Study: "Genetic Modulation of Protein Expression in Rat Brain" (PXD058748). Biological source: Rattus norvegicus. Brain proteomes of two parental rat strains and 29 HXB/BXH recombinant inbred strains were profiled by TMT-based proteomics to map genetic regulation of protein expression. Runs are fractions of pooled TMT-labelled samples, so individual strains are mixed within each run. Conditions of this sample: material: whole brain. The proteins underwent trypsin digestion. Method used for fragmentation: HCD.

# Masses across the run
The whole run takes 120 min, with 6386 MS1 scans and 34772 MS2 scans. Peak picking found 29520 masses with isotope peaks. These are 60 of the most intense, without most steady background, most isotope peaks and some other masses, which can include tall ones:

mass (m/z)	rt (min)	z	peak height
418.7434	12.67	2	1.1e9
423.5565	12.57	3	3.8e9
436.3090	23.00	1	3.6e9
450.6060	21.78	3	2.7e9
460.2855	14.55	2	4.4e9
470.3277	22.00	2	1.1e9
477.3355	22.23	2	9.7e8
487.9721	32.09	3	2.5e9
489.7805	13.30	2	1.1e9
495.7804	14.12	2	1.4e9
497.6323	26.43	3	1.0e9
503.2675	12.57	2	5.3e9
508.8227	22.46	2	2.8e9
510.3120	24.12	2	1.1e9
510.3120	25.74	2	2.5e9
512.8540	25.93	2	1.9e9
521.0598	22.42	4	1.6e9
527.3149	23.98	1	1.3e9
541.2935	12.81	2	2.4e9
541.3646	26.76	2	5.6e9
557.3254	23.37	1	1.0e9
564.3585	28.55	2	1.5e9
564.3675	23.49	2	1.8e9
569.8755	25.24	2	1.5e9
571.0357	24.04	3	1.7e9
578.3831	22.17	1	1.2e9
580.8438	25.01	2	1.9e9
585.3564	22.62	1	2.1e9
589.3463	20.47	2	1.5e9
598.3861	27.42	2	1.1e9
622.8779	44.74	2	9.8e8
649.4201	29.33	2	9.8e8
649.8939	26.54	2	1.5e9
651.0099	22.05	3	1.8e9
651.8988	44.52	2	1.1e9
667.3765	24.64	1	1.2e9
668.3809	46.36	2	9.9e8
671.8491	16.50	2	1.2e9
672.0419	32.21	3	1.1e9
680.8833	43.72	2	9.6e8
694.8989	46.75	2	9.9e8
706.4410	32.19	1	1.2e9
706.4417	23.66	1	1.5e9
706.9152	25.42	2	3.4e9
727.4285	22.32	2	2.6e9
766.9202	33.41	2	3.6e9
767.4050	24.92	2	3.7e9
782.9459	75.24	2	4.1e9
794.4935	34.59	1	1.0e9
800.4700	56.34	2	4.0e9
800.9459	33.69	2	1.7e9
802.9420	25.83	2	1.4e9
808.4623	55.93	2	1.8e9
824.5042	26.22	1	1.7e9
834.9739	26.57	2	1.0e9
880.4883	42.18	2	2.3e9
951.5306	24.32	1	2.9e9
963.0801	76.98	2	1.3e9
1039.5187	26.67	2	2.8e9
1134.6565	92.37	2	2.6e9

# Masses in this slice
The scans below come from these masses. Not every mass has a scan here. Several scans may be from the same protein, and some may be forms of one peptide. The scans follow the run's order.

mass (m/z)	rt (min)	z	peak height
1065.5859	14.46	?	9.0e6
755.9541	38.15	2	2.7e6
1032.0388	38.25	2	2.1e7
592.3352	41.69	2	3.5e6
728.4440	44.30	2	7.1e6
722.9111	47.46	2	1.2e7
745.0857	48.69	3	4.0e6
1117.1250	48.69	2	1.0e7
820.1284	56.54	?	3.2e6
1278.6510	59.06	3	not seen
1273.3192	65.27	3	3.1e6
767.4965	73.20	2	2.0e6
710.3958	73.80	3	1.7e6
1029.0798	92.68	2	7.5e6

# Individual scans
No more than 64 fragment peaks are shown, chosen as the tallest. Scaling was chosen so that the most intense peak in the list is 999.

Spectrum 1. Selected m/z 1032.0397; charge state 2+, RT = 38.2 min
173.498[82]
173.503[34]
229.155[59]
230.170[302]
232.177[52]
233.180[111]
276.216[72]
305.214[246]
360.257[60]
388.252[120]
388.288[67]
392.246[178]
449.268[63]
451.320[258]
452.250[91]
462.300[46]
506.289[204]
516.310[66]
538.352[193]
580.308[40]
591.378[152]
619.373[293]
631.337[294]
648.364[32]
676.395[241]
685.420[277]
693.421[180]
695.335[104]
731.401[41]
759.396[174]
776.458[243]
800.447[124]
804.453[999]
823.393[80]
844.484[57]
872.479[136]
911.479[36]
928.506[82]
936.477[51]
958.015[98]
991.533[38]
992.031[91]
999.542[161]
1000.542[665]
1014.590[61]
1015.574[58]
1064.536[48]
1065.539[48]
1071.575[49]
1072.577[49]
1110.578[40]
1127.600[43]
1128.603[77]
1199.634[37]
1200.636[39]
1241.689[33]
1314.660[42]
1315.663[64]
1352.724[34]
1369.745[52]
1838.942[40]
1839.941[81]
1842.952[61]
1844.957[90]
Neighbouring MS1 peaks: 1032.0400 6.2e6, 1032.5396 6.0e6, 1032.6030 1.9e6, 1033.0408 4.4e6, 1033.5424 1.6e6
Potential peptides: {"[TMTpro]-M[Oxidation]QDQLQAQDFSK[TMTpro]": 0.99}
Peak assignments: [(1000.542, "b6-CH4SO"), (631.337, "b3-CH4SO"), (685.420, "y3"), (451.320, "y1"), (305.214, "cleaved tag"), (538.352, "y2"), (759.396, "b4-CH4SO"), (999.542, "y6"), (872.479, "b5-CH4SO"), (800.447, "y4"), (695.335, "b3"), (452.250, "b1"), (928.506, "y5"), (823.393, "b4"), (516.310, "b2-CH4SO"), (1315.663, "b9-CH4SO iso1"), (936.477, "b5"), (1072.577, "b7-CH4SO iso1"), (1071.575, "b7-CH4SO"), (1065.539, "b6 iso1"), (1064.536, "b6"), (1127.600, "y7"), (1314.660, "b9-CH4SO"), (1110.578, "y7-NH3"), (580.308, "b2"), (1200.636, "b8-CH4SO iso1"), (1199.634, "b8-CH4SO"), (911.479, "y5-NH3")]

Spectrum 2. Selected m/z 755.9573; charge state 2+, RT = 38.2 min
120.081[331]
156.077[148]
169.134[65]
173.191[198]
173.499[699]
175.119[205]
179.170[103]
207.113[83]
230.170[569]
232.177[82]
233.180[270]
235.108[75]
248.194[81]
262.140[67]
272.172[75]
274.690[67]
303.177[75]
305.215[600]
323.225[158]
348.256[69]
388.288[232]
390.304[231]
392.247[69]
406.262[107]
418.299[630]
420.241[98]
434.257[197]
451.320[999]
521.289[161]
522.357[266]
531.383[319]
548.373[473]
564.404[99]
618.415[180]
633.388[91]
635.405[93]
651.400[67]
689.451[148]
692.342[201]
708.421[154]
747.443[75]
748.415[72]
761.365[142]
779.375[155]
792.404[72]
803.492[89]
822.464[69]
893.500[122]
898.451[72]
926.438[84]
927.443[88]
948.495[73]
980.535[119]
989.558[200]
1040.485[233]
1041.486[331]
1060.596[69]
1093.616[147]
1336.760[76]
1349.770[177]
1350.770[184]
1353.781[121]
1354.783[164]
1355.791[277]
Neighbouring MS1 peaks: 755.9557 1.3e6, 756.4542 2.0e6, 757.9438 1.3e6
Potential peptides: {"[TMTpro]-ILSANGEAK[TMTpro]": 0.99}
Peak assignments: [(451.320, "y1"), (418.299, "b1"), (305.215, "cleaved tag"), (531.383, "b2"), (522.357, "y2"), (390.304, "a1"), (989.558, "b7"), (618.415, "b3"), (708.421, "y4"), (689.451, "b4"), (1093.616, "y8"), (893.500, "y6"), (980.535, "y7"), (633.388, "y3-H2O"), (803.492, "b5"), (747.443, "p-NH3²⁺"), (822.464, "y5"), (1060.596, "b8"), (651.400, "y3")]

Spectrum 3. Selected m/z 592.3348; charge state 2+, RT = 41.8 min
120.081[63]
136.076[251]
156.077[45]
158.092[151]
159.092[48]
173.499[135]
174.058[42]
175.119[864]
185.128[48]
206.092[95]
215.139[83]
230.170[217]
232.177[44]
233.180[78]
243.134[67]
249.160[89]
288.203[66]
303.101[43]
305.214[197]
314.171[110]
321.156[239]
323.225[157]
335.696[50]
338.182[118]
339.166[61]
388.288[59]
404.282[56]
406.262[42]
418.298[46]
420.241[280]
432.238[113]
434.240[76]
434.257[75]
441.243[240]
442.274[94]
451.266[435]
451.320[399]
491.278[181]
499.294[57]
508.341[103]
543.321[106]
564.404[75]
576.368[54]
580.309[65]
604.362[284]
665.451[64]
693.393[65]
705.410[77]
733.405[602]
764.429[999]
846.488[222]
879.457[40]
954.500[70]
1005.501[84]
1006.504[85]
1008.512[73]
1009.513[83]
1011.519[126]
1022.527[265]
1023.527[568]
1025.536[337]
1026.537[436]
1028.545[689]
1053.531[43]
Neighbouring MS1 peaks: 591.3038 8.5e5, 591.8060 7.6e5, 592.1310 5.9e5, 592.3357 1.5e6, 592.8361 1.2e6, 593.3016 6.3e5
Potential peptides: {"[TMTpro]-DALELYR": 0.60, "[TMTpro]-DAIELYR": 0.40}
Peak assignments for the leading candidate: [(764.429, "y6"), (175.119, "y1"), (733.405, "b4"), (451.266, "y3"), (604.362, "b3"), (420.241, "b1"), (136.076, "immonium Y"), (321.156, "y2-NH3"), (846.488, "b5"), (305.214, "cleaved tag"), (491.278, "b2"), (158.092, "y1-NH3"), (338.182, "y2"), (314.171, "ALE internal"), (215.139, "LE-CO internal"), (705.410, "a4"), (434.240, "y3-NH3"), (243.134, "LE internal"), (580.309, "y4"), (693.393, "y5"), (576.368, "a3"), (185.128, "AL internal")]

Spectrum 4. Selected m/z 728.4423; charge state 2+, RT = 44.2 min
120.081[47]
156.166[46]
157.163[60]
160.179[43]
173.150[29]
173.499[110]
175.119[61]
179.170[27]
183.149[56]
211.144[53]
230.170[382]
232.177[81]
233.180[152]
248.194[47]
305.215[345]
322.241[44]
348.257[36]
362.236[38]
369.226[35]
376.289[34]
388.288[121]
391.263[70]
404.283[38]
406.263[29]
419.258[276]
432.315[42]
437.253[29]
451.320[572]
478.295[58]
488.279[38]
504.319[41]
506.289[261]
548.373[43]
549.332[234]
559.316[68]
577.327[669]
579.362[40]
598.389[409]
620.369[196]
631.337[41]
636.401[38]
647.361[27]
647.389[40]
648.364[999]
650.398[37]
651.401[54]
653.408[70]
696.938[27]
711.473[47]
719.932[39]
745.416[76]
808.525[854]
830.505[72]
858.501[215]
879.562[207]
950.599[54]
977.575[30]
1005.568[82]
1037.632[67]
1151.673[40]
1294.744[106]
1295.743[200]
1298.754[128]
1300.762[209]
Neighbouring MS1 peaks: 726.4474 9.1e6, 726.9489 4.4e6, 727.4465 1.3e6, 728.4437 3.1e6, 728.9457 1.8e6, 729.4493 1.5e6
Potential peptides: {"[TMTpro]-NSAAPIFK[TMTpro]": 0.99}
Peak assignments: [(648.364, "b4"), (808.525, "y4"), (577.327, "b3"), (451.320, "y1"), (598.389, "y2"), (305.215, "cleaved tag"), (419.258, "b1"), (506.289, "b2"), (549.332, "a3"), (858.501, "b6"), (879.562, "y5"), (620.369, "a4"), (1005.568, "b7"), (745.416, "b5"), (830.505, "a6"), (391.263, "a1"), (559.316, "b3-H2O"), (1037.632, "y7"), (478.295, "a2"), (183.149, "PI-CO internal"), (950.599, "y6"), (211.144, "PI internal"), (120.081, "immonium F"), (711.473, "y3"), (631.337, "b4-NH3"), (719.932, "p-NH3²⁺"), (488.279, "b2-H2O"), (977.575, "a7")]

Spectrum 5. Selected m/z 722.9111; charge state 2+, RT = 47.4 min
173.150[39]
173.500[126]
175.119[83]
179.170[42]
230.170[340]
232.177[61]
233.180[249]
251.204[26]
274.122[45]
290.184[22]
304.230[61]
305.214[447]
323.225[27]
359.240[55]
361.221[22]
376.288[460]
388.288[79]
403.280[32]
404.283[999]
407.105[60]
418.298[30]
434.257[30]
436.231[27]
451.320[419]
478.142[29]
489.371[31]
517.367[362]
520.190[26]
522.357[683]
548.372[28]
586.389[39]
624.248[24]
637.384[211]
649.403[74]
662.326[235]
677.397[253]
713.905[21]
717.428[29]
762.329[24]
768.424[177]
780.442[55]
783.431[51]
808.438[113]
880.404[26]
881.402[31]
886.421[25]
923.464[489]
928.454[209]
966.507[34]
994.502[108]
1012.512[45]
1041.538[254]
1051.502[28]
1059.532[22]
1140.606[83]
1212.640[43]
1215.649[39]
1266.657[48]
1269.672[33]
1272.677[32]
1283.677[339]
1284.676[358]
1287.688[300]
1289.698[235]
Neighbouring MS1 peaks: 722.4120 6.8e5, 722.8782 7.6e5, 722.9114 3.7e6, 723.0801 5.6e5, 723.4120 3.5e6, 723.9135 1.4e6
Potential peptides: {"[TMTpro]-VLC[Carbamidomethyl]MDAK[TMTpro]": 0.99}
Peak assignments: [(404.283, "b1"), (522.357, "y2"), (923.464, "b5"), (376.288, "a1"), (305.214, "cleaved tag"), (451.320, "y1"), (517.367, "b2"), (1041.538, "y6"), (677.397, "b3"), (637.384, "y3"), (928.454, "y5"), (768.424, "y4"), (808.438, "b4"), (994.502, "b6"), (649.403, "a3"), (407.105, "C[Carbamidomethyl]MD internal"), (780.442, "a4"), (274.122, "LC[Carbamidomethyl] internal"), (966.507, "a6"), (489.371, "a2"), (478.142, "C[Carbamidomethyl]MDA internal"), (520.190, "LC[Carbamidomethyl]MD internal"), (713.905, "p-H2O²⁺")]

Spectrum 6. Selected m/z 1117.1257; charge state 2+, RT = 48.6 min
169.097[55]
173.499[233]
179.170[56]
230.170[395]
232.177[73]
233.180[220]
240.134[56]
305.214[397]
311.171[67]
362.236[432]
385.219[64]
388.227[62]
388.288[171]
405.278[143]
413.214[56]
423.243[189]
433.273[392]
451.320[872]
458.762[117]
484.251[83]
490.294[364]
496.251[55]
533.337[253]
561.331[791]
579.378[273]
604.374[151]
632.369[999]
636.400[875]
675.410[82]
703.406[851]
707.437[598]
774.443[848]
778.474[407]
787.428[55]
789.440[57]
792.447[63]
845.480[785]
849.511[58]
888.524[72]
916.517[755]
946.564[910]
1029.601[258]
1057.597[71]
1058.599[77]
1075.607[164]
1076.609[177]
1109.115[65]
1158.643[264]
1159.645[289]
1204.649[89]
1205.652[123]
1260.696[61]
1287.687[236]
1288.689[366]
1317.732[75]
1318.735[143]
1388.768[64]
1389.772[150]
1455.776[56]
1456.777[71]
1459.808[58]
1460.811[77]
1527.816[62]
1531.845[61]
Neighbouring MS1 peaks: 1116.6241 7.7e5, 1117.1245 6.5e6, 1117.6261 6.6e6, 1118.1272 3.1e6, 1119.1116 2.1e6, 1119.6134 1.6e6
Potential peptides: {"[TMTpro]-GAGAAAAAALEEPAAAGQK[TMTpro]": 0.99}
Peak assignments: [(632.369, "b5"), (946.564, "y7"), (636.400, "y3"), (451.320, "y1"), (703.406, "b6"), (774.443, "b7"), (561.331, "b4"), (845.480, "b8"), (916.517, "b9"), (707.437, "y4"), (362.236, "b1"), (778.474, "y5"), (305.214, "cleaved tag"), (433.273, "b2"), (1288.689, "b12 iso1"), (490.294, "b3"), (1159.645, "b11 iso1"), (579.378, "y2"), (1158.643, "b11"), (1029.601, "b10"), (533.337, "a4"), (1287.687, "b12"), (1076.609, "y8 iso1"), (1075.607, "y8"), (604.374, "a5"), (405.278, "a2"), (1205.652, "y9 iso1"), (1204.649, "y9"), (675.410, "a6"), (1460.811, "y12 iso1"), (1058.599, "y8-H2O iso1"), (1317.732, "y10"), (888.524, "a9"), (1456.777, "b14 iso1"), (1057.597, "y8-H2O"), (311.171, "PAAA internal"), (1388.768, "y11"), (792.447, "y14-H2O²⁺"), (1459.808, "y12"), (849.511, "y6"), (240.134, "PAA internal"), (1455.776, "b14"), (169.097, "PA internal"), (496.251, "PAAAGQ internal")]

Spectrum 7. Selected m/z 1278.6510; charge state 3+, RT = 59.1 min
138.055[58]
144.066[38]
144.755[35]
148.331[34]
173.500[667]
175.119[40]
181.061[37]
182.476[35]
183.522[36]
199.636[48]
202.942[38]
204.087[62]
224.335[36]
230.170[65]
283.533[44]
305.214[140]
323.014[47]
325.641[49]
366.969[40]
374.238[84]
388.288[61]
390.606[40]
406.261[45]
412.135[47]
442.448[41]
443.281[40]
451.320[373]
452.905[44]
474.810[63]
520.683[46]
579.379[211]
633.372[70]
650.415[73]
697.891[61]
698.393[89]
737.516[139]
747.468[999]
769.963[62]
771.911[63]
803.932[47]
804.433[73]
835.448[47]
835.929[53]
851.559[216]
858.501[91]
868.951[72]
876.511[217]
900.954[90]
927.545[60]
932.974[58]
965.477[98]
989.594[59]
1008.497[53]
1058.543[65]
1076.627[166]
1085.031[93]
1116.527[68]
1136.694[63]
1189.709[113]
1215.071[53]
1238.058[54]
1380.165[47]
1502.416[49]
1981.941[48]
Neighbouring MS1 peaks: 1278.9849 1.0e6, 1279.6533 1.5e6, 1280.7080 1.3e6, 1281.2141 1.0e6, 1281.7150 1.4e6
Potential peptides: {"[TMTpro]-K[TMTpro]NPSTEEM[Oxidation]EEESTDENGLLSLEPAQK[TMTpro]": 0.99}
Peak assignments: [(747.468, "y4"), (451.320, "y1"), (876.511, "y5"), (851.559, "b2"), (579.379, "y2"), (1076.627, "y7"), (305.214, "cleaved tag"), (737.516, "b1"), (1189.709, "y8"), (858.501, "y5-H2O"), (698.393, "b7²⁺ iso1"), (374.238, "y4²⁺"), (650.415, "y3"), (633.372, "b6²⁺"), (1116.527, "b14²⁺"), (1136.694, "b5"), (474.810, "b3²⁺"), (697.891, "b7²⁺"), (989.594, "y6"), (835.929, "b9²⁺"), (1008.497, "b12²⁺")]

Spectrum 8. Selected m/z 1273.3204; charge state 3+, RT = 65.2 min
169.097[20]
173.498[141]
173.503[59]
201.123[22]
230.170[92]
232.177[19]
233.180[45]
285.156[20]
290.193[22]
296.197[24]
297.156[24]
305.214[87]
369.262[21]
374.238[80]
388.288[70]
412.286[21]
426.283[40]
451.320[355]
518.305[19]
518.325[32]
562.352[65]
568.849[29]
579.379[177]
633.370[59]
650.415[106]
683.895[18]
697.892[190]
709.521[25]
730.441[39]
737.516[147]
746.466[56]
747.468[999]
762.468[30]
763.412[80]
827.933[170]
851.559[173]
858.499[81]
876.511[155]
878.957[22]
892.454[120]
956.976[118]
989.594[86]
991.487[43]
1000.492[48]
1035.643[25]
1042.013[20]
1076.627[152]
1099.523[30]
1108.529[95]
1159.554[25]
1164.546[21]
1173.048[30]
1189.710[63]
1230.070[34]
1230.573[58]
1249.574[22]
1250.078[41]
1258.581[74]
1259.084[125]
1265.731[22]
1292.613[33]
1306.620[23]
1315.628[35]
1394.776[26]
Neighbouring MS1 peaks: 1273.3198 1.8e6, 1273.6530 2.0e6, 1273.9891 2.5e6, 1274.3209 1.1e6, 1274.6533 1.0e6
Compared with scan 7, the neutral mass is about 15.99 Da lighter. Shared peaks include that scan's y2, y3, y4, y4²⁺, y5, y6, y7 and y8. Moved by the same mass, divided by the ion's charge: that scan's b9²⁺ to 827.933, b12²⁺ to 1000.492, b14²⁺ to 1108.529.
Potential peptides: {"[TMTpro]-K[TMTpro]NPSTEEMEEESTDENGLLSLEPAQK[TMTpro]": 0.99}
Peak assignments: [(747.468, "y4"), (451.320, "y1"), (697.892, "b7²⁺"), (579.379, "y2"), (851.559, "b2"), (827.933, "b9²⁺"), (876.511, "y5"), (1076.627, "y7"), (737.516, "b1"), (1259.084, "b17²⁺ iso1"), (892.454, "b10²⁺"), (956.976, "b11²⁺"), (650.415, "y3"), (1108.529, "b14²⁺"), (305.214, "cleaved tag"), (989.594, "y6"), (858.499, "y5-H2O"), (374.238, "y4²⁺"), (763.412, "b8²⁺"), (1258.581, "b17²⁺"), (562.352, "y2-NH3"), (1189.710, "y8"), (633.370, "b6²⁺"), (1230.573, "b16²⁺ iso1"), (1000.492, "b12²⁺"), (991.487, "b12-H2O²⁺"), (1250.078, "b17-NH3²⁺"), (426.283, "b2²⁺"), (730.441, "y4-NH3"), (1230.070, "b16²⁺"), (518.325, "b4²⁺"), (1173.048, "b15²⁺"), (1099.523, "b14-H2O²⁺"), (568.849, "b5²⁺"), (1394.776, "b7"), (709.521, "a1"), (1035.643, "b4"), (297.156, "PAQ internal"), (1306.620, "b18-NH3²⁺"), (290.193, "y2²⁺"), (1265.731, "b6"), (1249.574, "b17-H2O²⁺"), (201.123, "LS internal"), (369.262, "b1²⁺"), (1164.546, "b15-NH3²⁺"), (1042.013, "b13-H2O²⁺"), (285.156, "NGL internal"), (169.097, "PA internal")]

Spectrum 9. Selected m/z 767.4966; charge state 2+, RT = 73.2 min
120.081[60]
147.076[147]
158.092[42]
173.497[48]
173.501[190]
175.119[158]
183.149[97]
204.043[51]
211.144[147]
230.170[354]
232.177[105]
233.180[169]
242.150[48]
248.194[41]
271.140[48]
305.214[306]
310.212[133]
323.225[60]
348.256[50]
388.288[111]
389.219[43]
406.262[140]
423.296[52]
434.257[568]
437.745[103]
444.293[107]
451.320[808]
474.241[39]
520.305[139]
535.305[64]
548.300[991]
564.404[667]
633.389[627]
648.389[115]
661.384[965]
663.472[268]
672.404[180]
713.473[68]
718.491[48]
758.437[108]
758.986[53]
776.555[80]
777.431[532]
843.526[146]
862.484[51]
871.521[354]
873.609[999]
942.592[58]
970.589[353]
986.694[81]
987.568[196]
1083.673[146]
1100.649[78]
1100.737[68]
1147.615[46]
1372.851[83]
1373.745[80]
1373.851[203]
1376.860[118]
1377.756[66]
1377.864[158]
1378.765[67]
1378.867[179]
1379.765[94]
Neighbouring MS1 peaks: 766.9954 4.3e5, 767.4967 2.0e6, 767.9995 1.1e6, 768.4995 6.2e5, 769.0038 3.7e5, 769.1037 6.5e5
Potential peptides: {"[TMTpro]-ENLPLVLK[TMTpro]": 0.99}
Peak assignments: [(873.609, "y5"), (548.300, "b2"), (661.384, "b3"), (451.320, "y1"), (564.404, "y2"), (633.389, "a3"), (434.257, "b1"), (871.521, "b5"), (970.589, "b6"), (305.214, "cleaved tag"), (663.472, "y3"), (211.144, "LP internal"), (843.526, "a5"), (1083.673, "b7"), (406.262, "a1"), (520.305, "a2"), (310.212, "PLV internal"), (758.437, "b4"), (183.149, "LP-CO internal"), (986.694, "y6"), (776.555, "y4"), (1100.737, "y7"), (942.592, "a6"), (758.986, "p-NH3²⁺"), (423.296, "LPLV internal")]

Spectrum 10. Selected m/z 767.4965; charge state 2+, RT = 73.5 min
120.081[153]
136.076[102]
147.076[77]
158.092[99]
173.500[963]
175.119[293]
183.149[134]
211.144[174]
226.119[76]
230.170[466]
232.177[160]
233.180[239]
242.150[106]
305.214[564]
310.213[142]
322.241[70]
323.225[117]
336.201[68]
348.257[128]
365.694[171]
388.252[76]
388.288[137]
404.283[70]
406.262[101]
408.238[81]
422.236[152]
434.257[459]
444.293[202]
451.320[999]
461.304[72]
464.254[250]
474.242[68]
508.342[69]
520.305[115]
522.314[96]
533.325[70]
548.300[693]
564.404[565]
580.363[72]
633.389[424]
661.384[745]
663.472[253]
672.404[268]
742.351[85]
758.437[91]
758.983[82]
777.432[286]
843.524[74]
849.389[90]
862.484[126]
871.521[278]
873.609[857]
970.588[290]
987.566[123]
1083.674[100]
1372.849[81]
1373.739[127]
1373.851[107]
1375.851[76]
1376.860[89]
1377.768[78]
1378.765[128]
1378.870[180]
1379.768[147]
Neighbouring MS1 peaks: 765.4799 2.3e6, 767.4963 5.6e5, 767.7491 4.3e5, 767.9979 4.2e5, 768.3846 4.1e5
Same precursor as scan 9 and at about the same time. Recurring here: scan 9's b4, b5, b6, b7, y1, y2, y3 and y5.
Potential peptides: {"[TMTpro]-ENLPLVLK[TMTpro]": 0.99}
Peak assignments: [(451.320, "y1"), (873.609, "y5"), (661.384, "b3"), (548.300, "b2"), (564.404, "y2"), (305.214, "cleaved tag"), (434.257, "b1"), (633.389, "a3"), (970.588, "b6"), (871.521, "b5"), (663.472, "y3"), (211.144, "LP internal"), (310.213, "PLV internal"), (183.149, "LP-CO internal"), (520.305, "a2"), (406.262, "a1"), (1083.674, "b7"), (758.437, "b4"), (758.983, "p-NH3²⁺"), (843.524, "a5")]

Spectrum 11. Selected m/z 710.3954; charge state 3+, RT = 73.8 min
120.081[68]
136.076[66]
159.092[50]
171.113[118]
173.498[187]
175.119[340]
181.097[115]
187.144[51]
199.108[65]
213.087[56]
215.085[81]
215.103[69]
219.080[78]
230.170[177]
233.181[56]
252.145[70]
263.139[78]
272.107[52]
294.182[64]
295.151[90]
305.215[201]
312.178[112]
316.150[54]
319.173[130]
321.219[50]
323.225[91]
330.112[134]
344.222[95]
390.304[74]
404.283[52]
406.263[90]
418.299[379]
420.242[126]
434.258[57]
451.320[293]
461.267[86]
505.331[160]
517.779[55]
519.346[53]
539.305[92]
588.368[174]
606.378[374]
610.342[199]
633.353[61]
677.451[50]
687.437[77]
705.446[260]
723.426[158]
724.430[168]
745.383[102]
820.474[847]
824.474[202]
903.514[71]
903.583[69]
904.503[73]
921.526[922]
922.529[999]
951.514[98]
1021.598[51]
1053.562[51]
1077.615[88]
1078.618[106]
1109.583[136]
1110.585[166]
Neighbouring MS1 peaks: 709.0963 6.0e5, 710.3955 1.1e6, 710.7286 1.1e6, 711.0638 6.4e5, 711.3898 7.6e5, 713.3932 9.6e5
Potential peptides: {"[TMTpro]-LSTVDMTGVPTLANLHR": 0.99}
Peak assignments: [(922.529, "y8 iso1"), (921.526, "y8"), (820.474, "b5"), (418.299, "b1"), (606.378, "b3"), (175.119, "y1"), (705.446, "b4"), (824.474, "y7"), (305.215, "cleaved tag"), (610.342, "y5"), (588.368, "b3-H2O"), (1110.585, "b8 iso1"), (505.331, "b2"), (723.426, "y6"), (1109.583, "b8"), (171.113, "PT-CO internal"), (181.097, "PT-H2O internal"), (312.178, "y2"), (1078.618, "y10 iso1"), (951.514, "b6"), (539.305, "y4"), (295.151, "y2-NH3"), (1077.615, "y10"), (461.267, "y8²⁺"), (687.437, "b4-H2O"), (390.304, "a1"), (904.503, "y8-NH3"), (903.514, "y8-H2O"), (215.103, "VD internal"), (199.108, "PT internal"), (316.150, "TVD internal"), (677.451, "a4")]

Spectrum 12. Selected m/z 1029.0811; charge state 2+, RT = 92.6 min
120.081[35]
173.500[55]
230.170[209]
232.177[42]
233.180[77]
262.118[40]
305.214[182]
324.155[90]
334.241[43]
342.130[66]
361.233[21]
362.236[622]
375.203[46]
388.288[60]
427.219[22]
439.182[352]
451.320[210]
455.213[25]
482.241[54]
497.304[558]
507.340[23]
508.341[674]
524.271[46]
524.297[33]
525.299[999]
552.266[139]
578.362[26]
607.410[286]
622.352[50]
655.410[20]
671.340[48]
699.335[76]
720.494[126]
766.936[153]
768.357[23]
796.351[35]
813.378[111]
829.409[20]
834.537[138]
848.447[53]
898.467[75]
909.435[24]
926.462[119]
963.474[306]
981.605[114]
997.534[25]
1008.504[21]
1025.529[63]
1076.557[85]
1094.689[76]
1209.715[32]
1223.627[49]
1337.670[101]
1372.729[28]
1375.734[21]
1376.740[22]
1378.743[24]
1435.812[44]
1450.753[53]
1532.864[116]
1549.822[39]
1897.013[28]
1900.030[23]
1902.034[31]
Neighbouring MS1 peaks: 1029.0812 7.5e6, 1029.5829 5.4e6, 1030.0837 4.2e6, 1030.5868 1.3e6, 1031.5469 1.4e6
Potential peptides: {"[TMTpro]-GYPPEDIFNLVGK[TMTpro]": 0.99}
Peak assignments: [(525.299, "b2"), (508.341, "y2"), (362.236, "b1"), (497.304, "a2"), (439.182, "PPED internal"), (963.474, "b6"), (607.410, "y3"), (451.320, "y1"), (305.214, "cleaved tag"), (766.936, "y11²⁺"), (552.266, "PPEDI internal"), (834.537, "y5"), (720.494, "y4"), (1532.864, "y11"), (981.605, "y6"), (1337.670, "b9"), (324.155, "PPE internal"), (1076.557, "b7"), (699.335, "PPEDIF internal"), (1094.689, "y7"), (342.130, "PED internal"), (848.447, "b5"), (1450.753, "b10"), (622.352, "b3"), (1223.627, "b8"), (375.203, "IFN internal"), (1435.812, "y10"), (334.241, "a1"), (262.118, "FN internal"), (1549.822, "b11"), (120.081, "immonium F"), (1209.715, "y8"), (455.213, "PEDI internal")]

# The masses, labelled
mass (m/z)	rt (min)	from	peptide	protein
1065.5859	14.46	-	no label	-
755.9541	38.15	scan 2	[TMTpro]-ILSANGEAK[TMTpro]	Atp2b1
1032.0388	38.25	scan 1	[TMTpro]-M[Oxidation]QDQLQAQDFSK[TMTpro]	Ehd3
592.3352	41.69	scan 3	[TMTpro]-DALELYR (I or L uncertain)	Dgki (or a close relative)
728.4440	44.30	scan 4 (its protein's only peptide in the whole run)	[TMTpro]-NSAAPIFK[TMTpro]	Hecw1 (rests on one peptide)
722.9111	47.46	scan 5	[TMTpro]-VLC[Carbamidomethyl]MDAK[TMTpro]	Sucla2
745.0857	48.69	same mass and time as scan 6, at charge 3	[TMTpro]-GAGAAAAAALEEPAAAGQK[TMTpro]	Dgki
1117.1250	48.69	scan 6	[TMTpro]-GAGAAAAAALEEPAAAGQK[TMTpro]	Dgki
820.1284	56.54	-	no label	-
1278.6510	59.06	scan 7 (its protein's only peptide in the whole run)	[TMTpro]-K[TMTpro]NPSTEEM[Oxidation]EEESTDENGLLSLEPAQK[TMTpro]	Mcam (rests on one peptide)
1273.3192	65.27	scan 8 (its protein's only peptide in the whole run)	[TMTpro]-K[TMTpro]NPSTEEMEEESTDENGLLSLEPAQK[TMTpro]	Mcam (rests on one peptide)
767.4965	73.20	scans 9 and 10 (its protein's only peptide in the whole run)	[TMTpro]-ENLPLVLK[TMTpro]	Abcc5 (rests on one peptide)
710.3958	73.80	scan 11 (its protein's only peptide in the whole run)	[TMTpro]-LSTVDMTGVPTLANLHR	Ptpmt1 (rests on one peptide)
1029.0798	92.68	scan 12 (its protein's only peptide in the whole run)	[TMTpro]-GYPPEDIFNLVGK[TMTpro]	Nans (rests on one peptide)

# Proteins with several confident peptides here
- Scans 3 and 6: 2 peptides of Diacylglycerol kinase iota (Dgki, F1MAB7). These scans cover residues 89-107 and 411-417 of its 1050 residues. 1 of the peptides could also come from a close relative.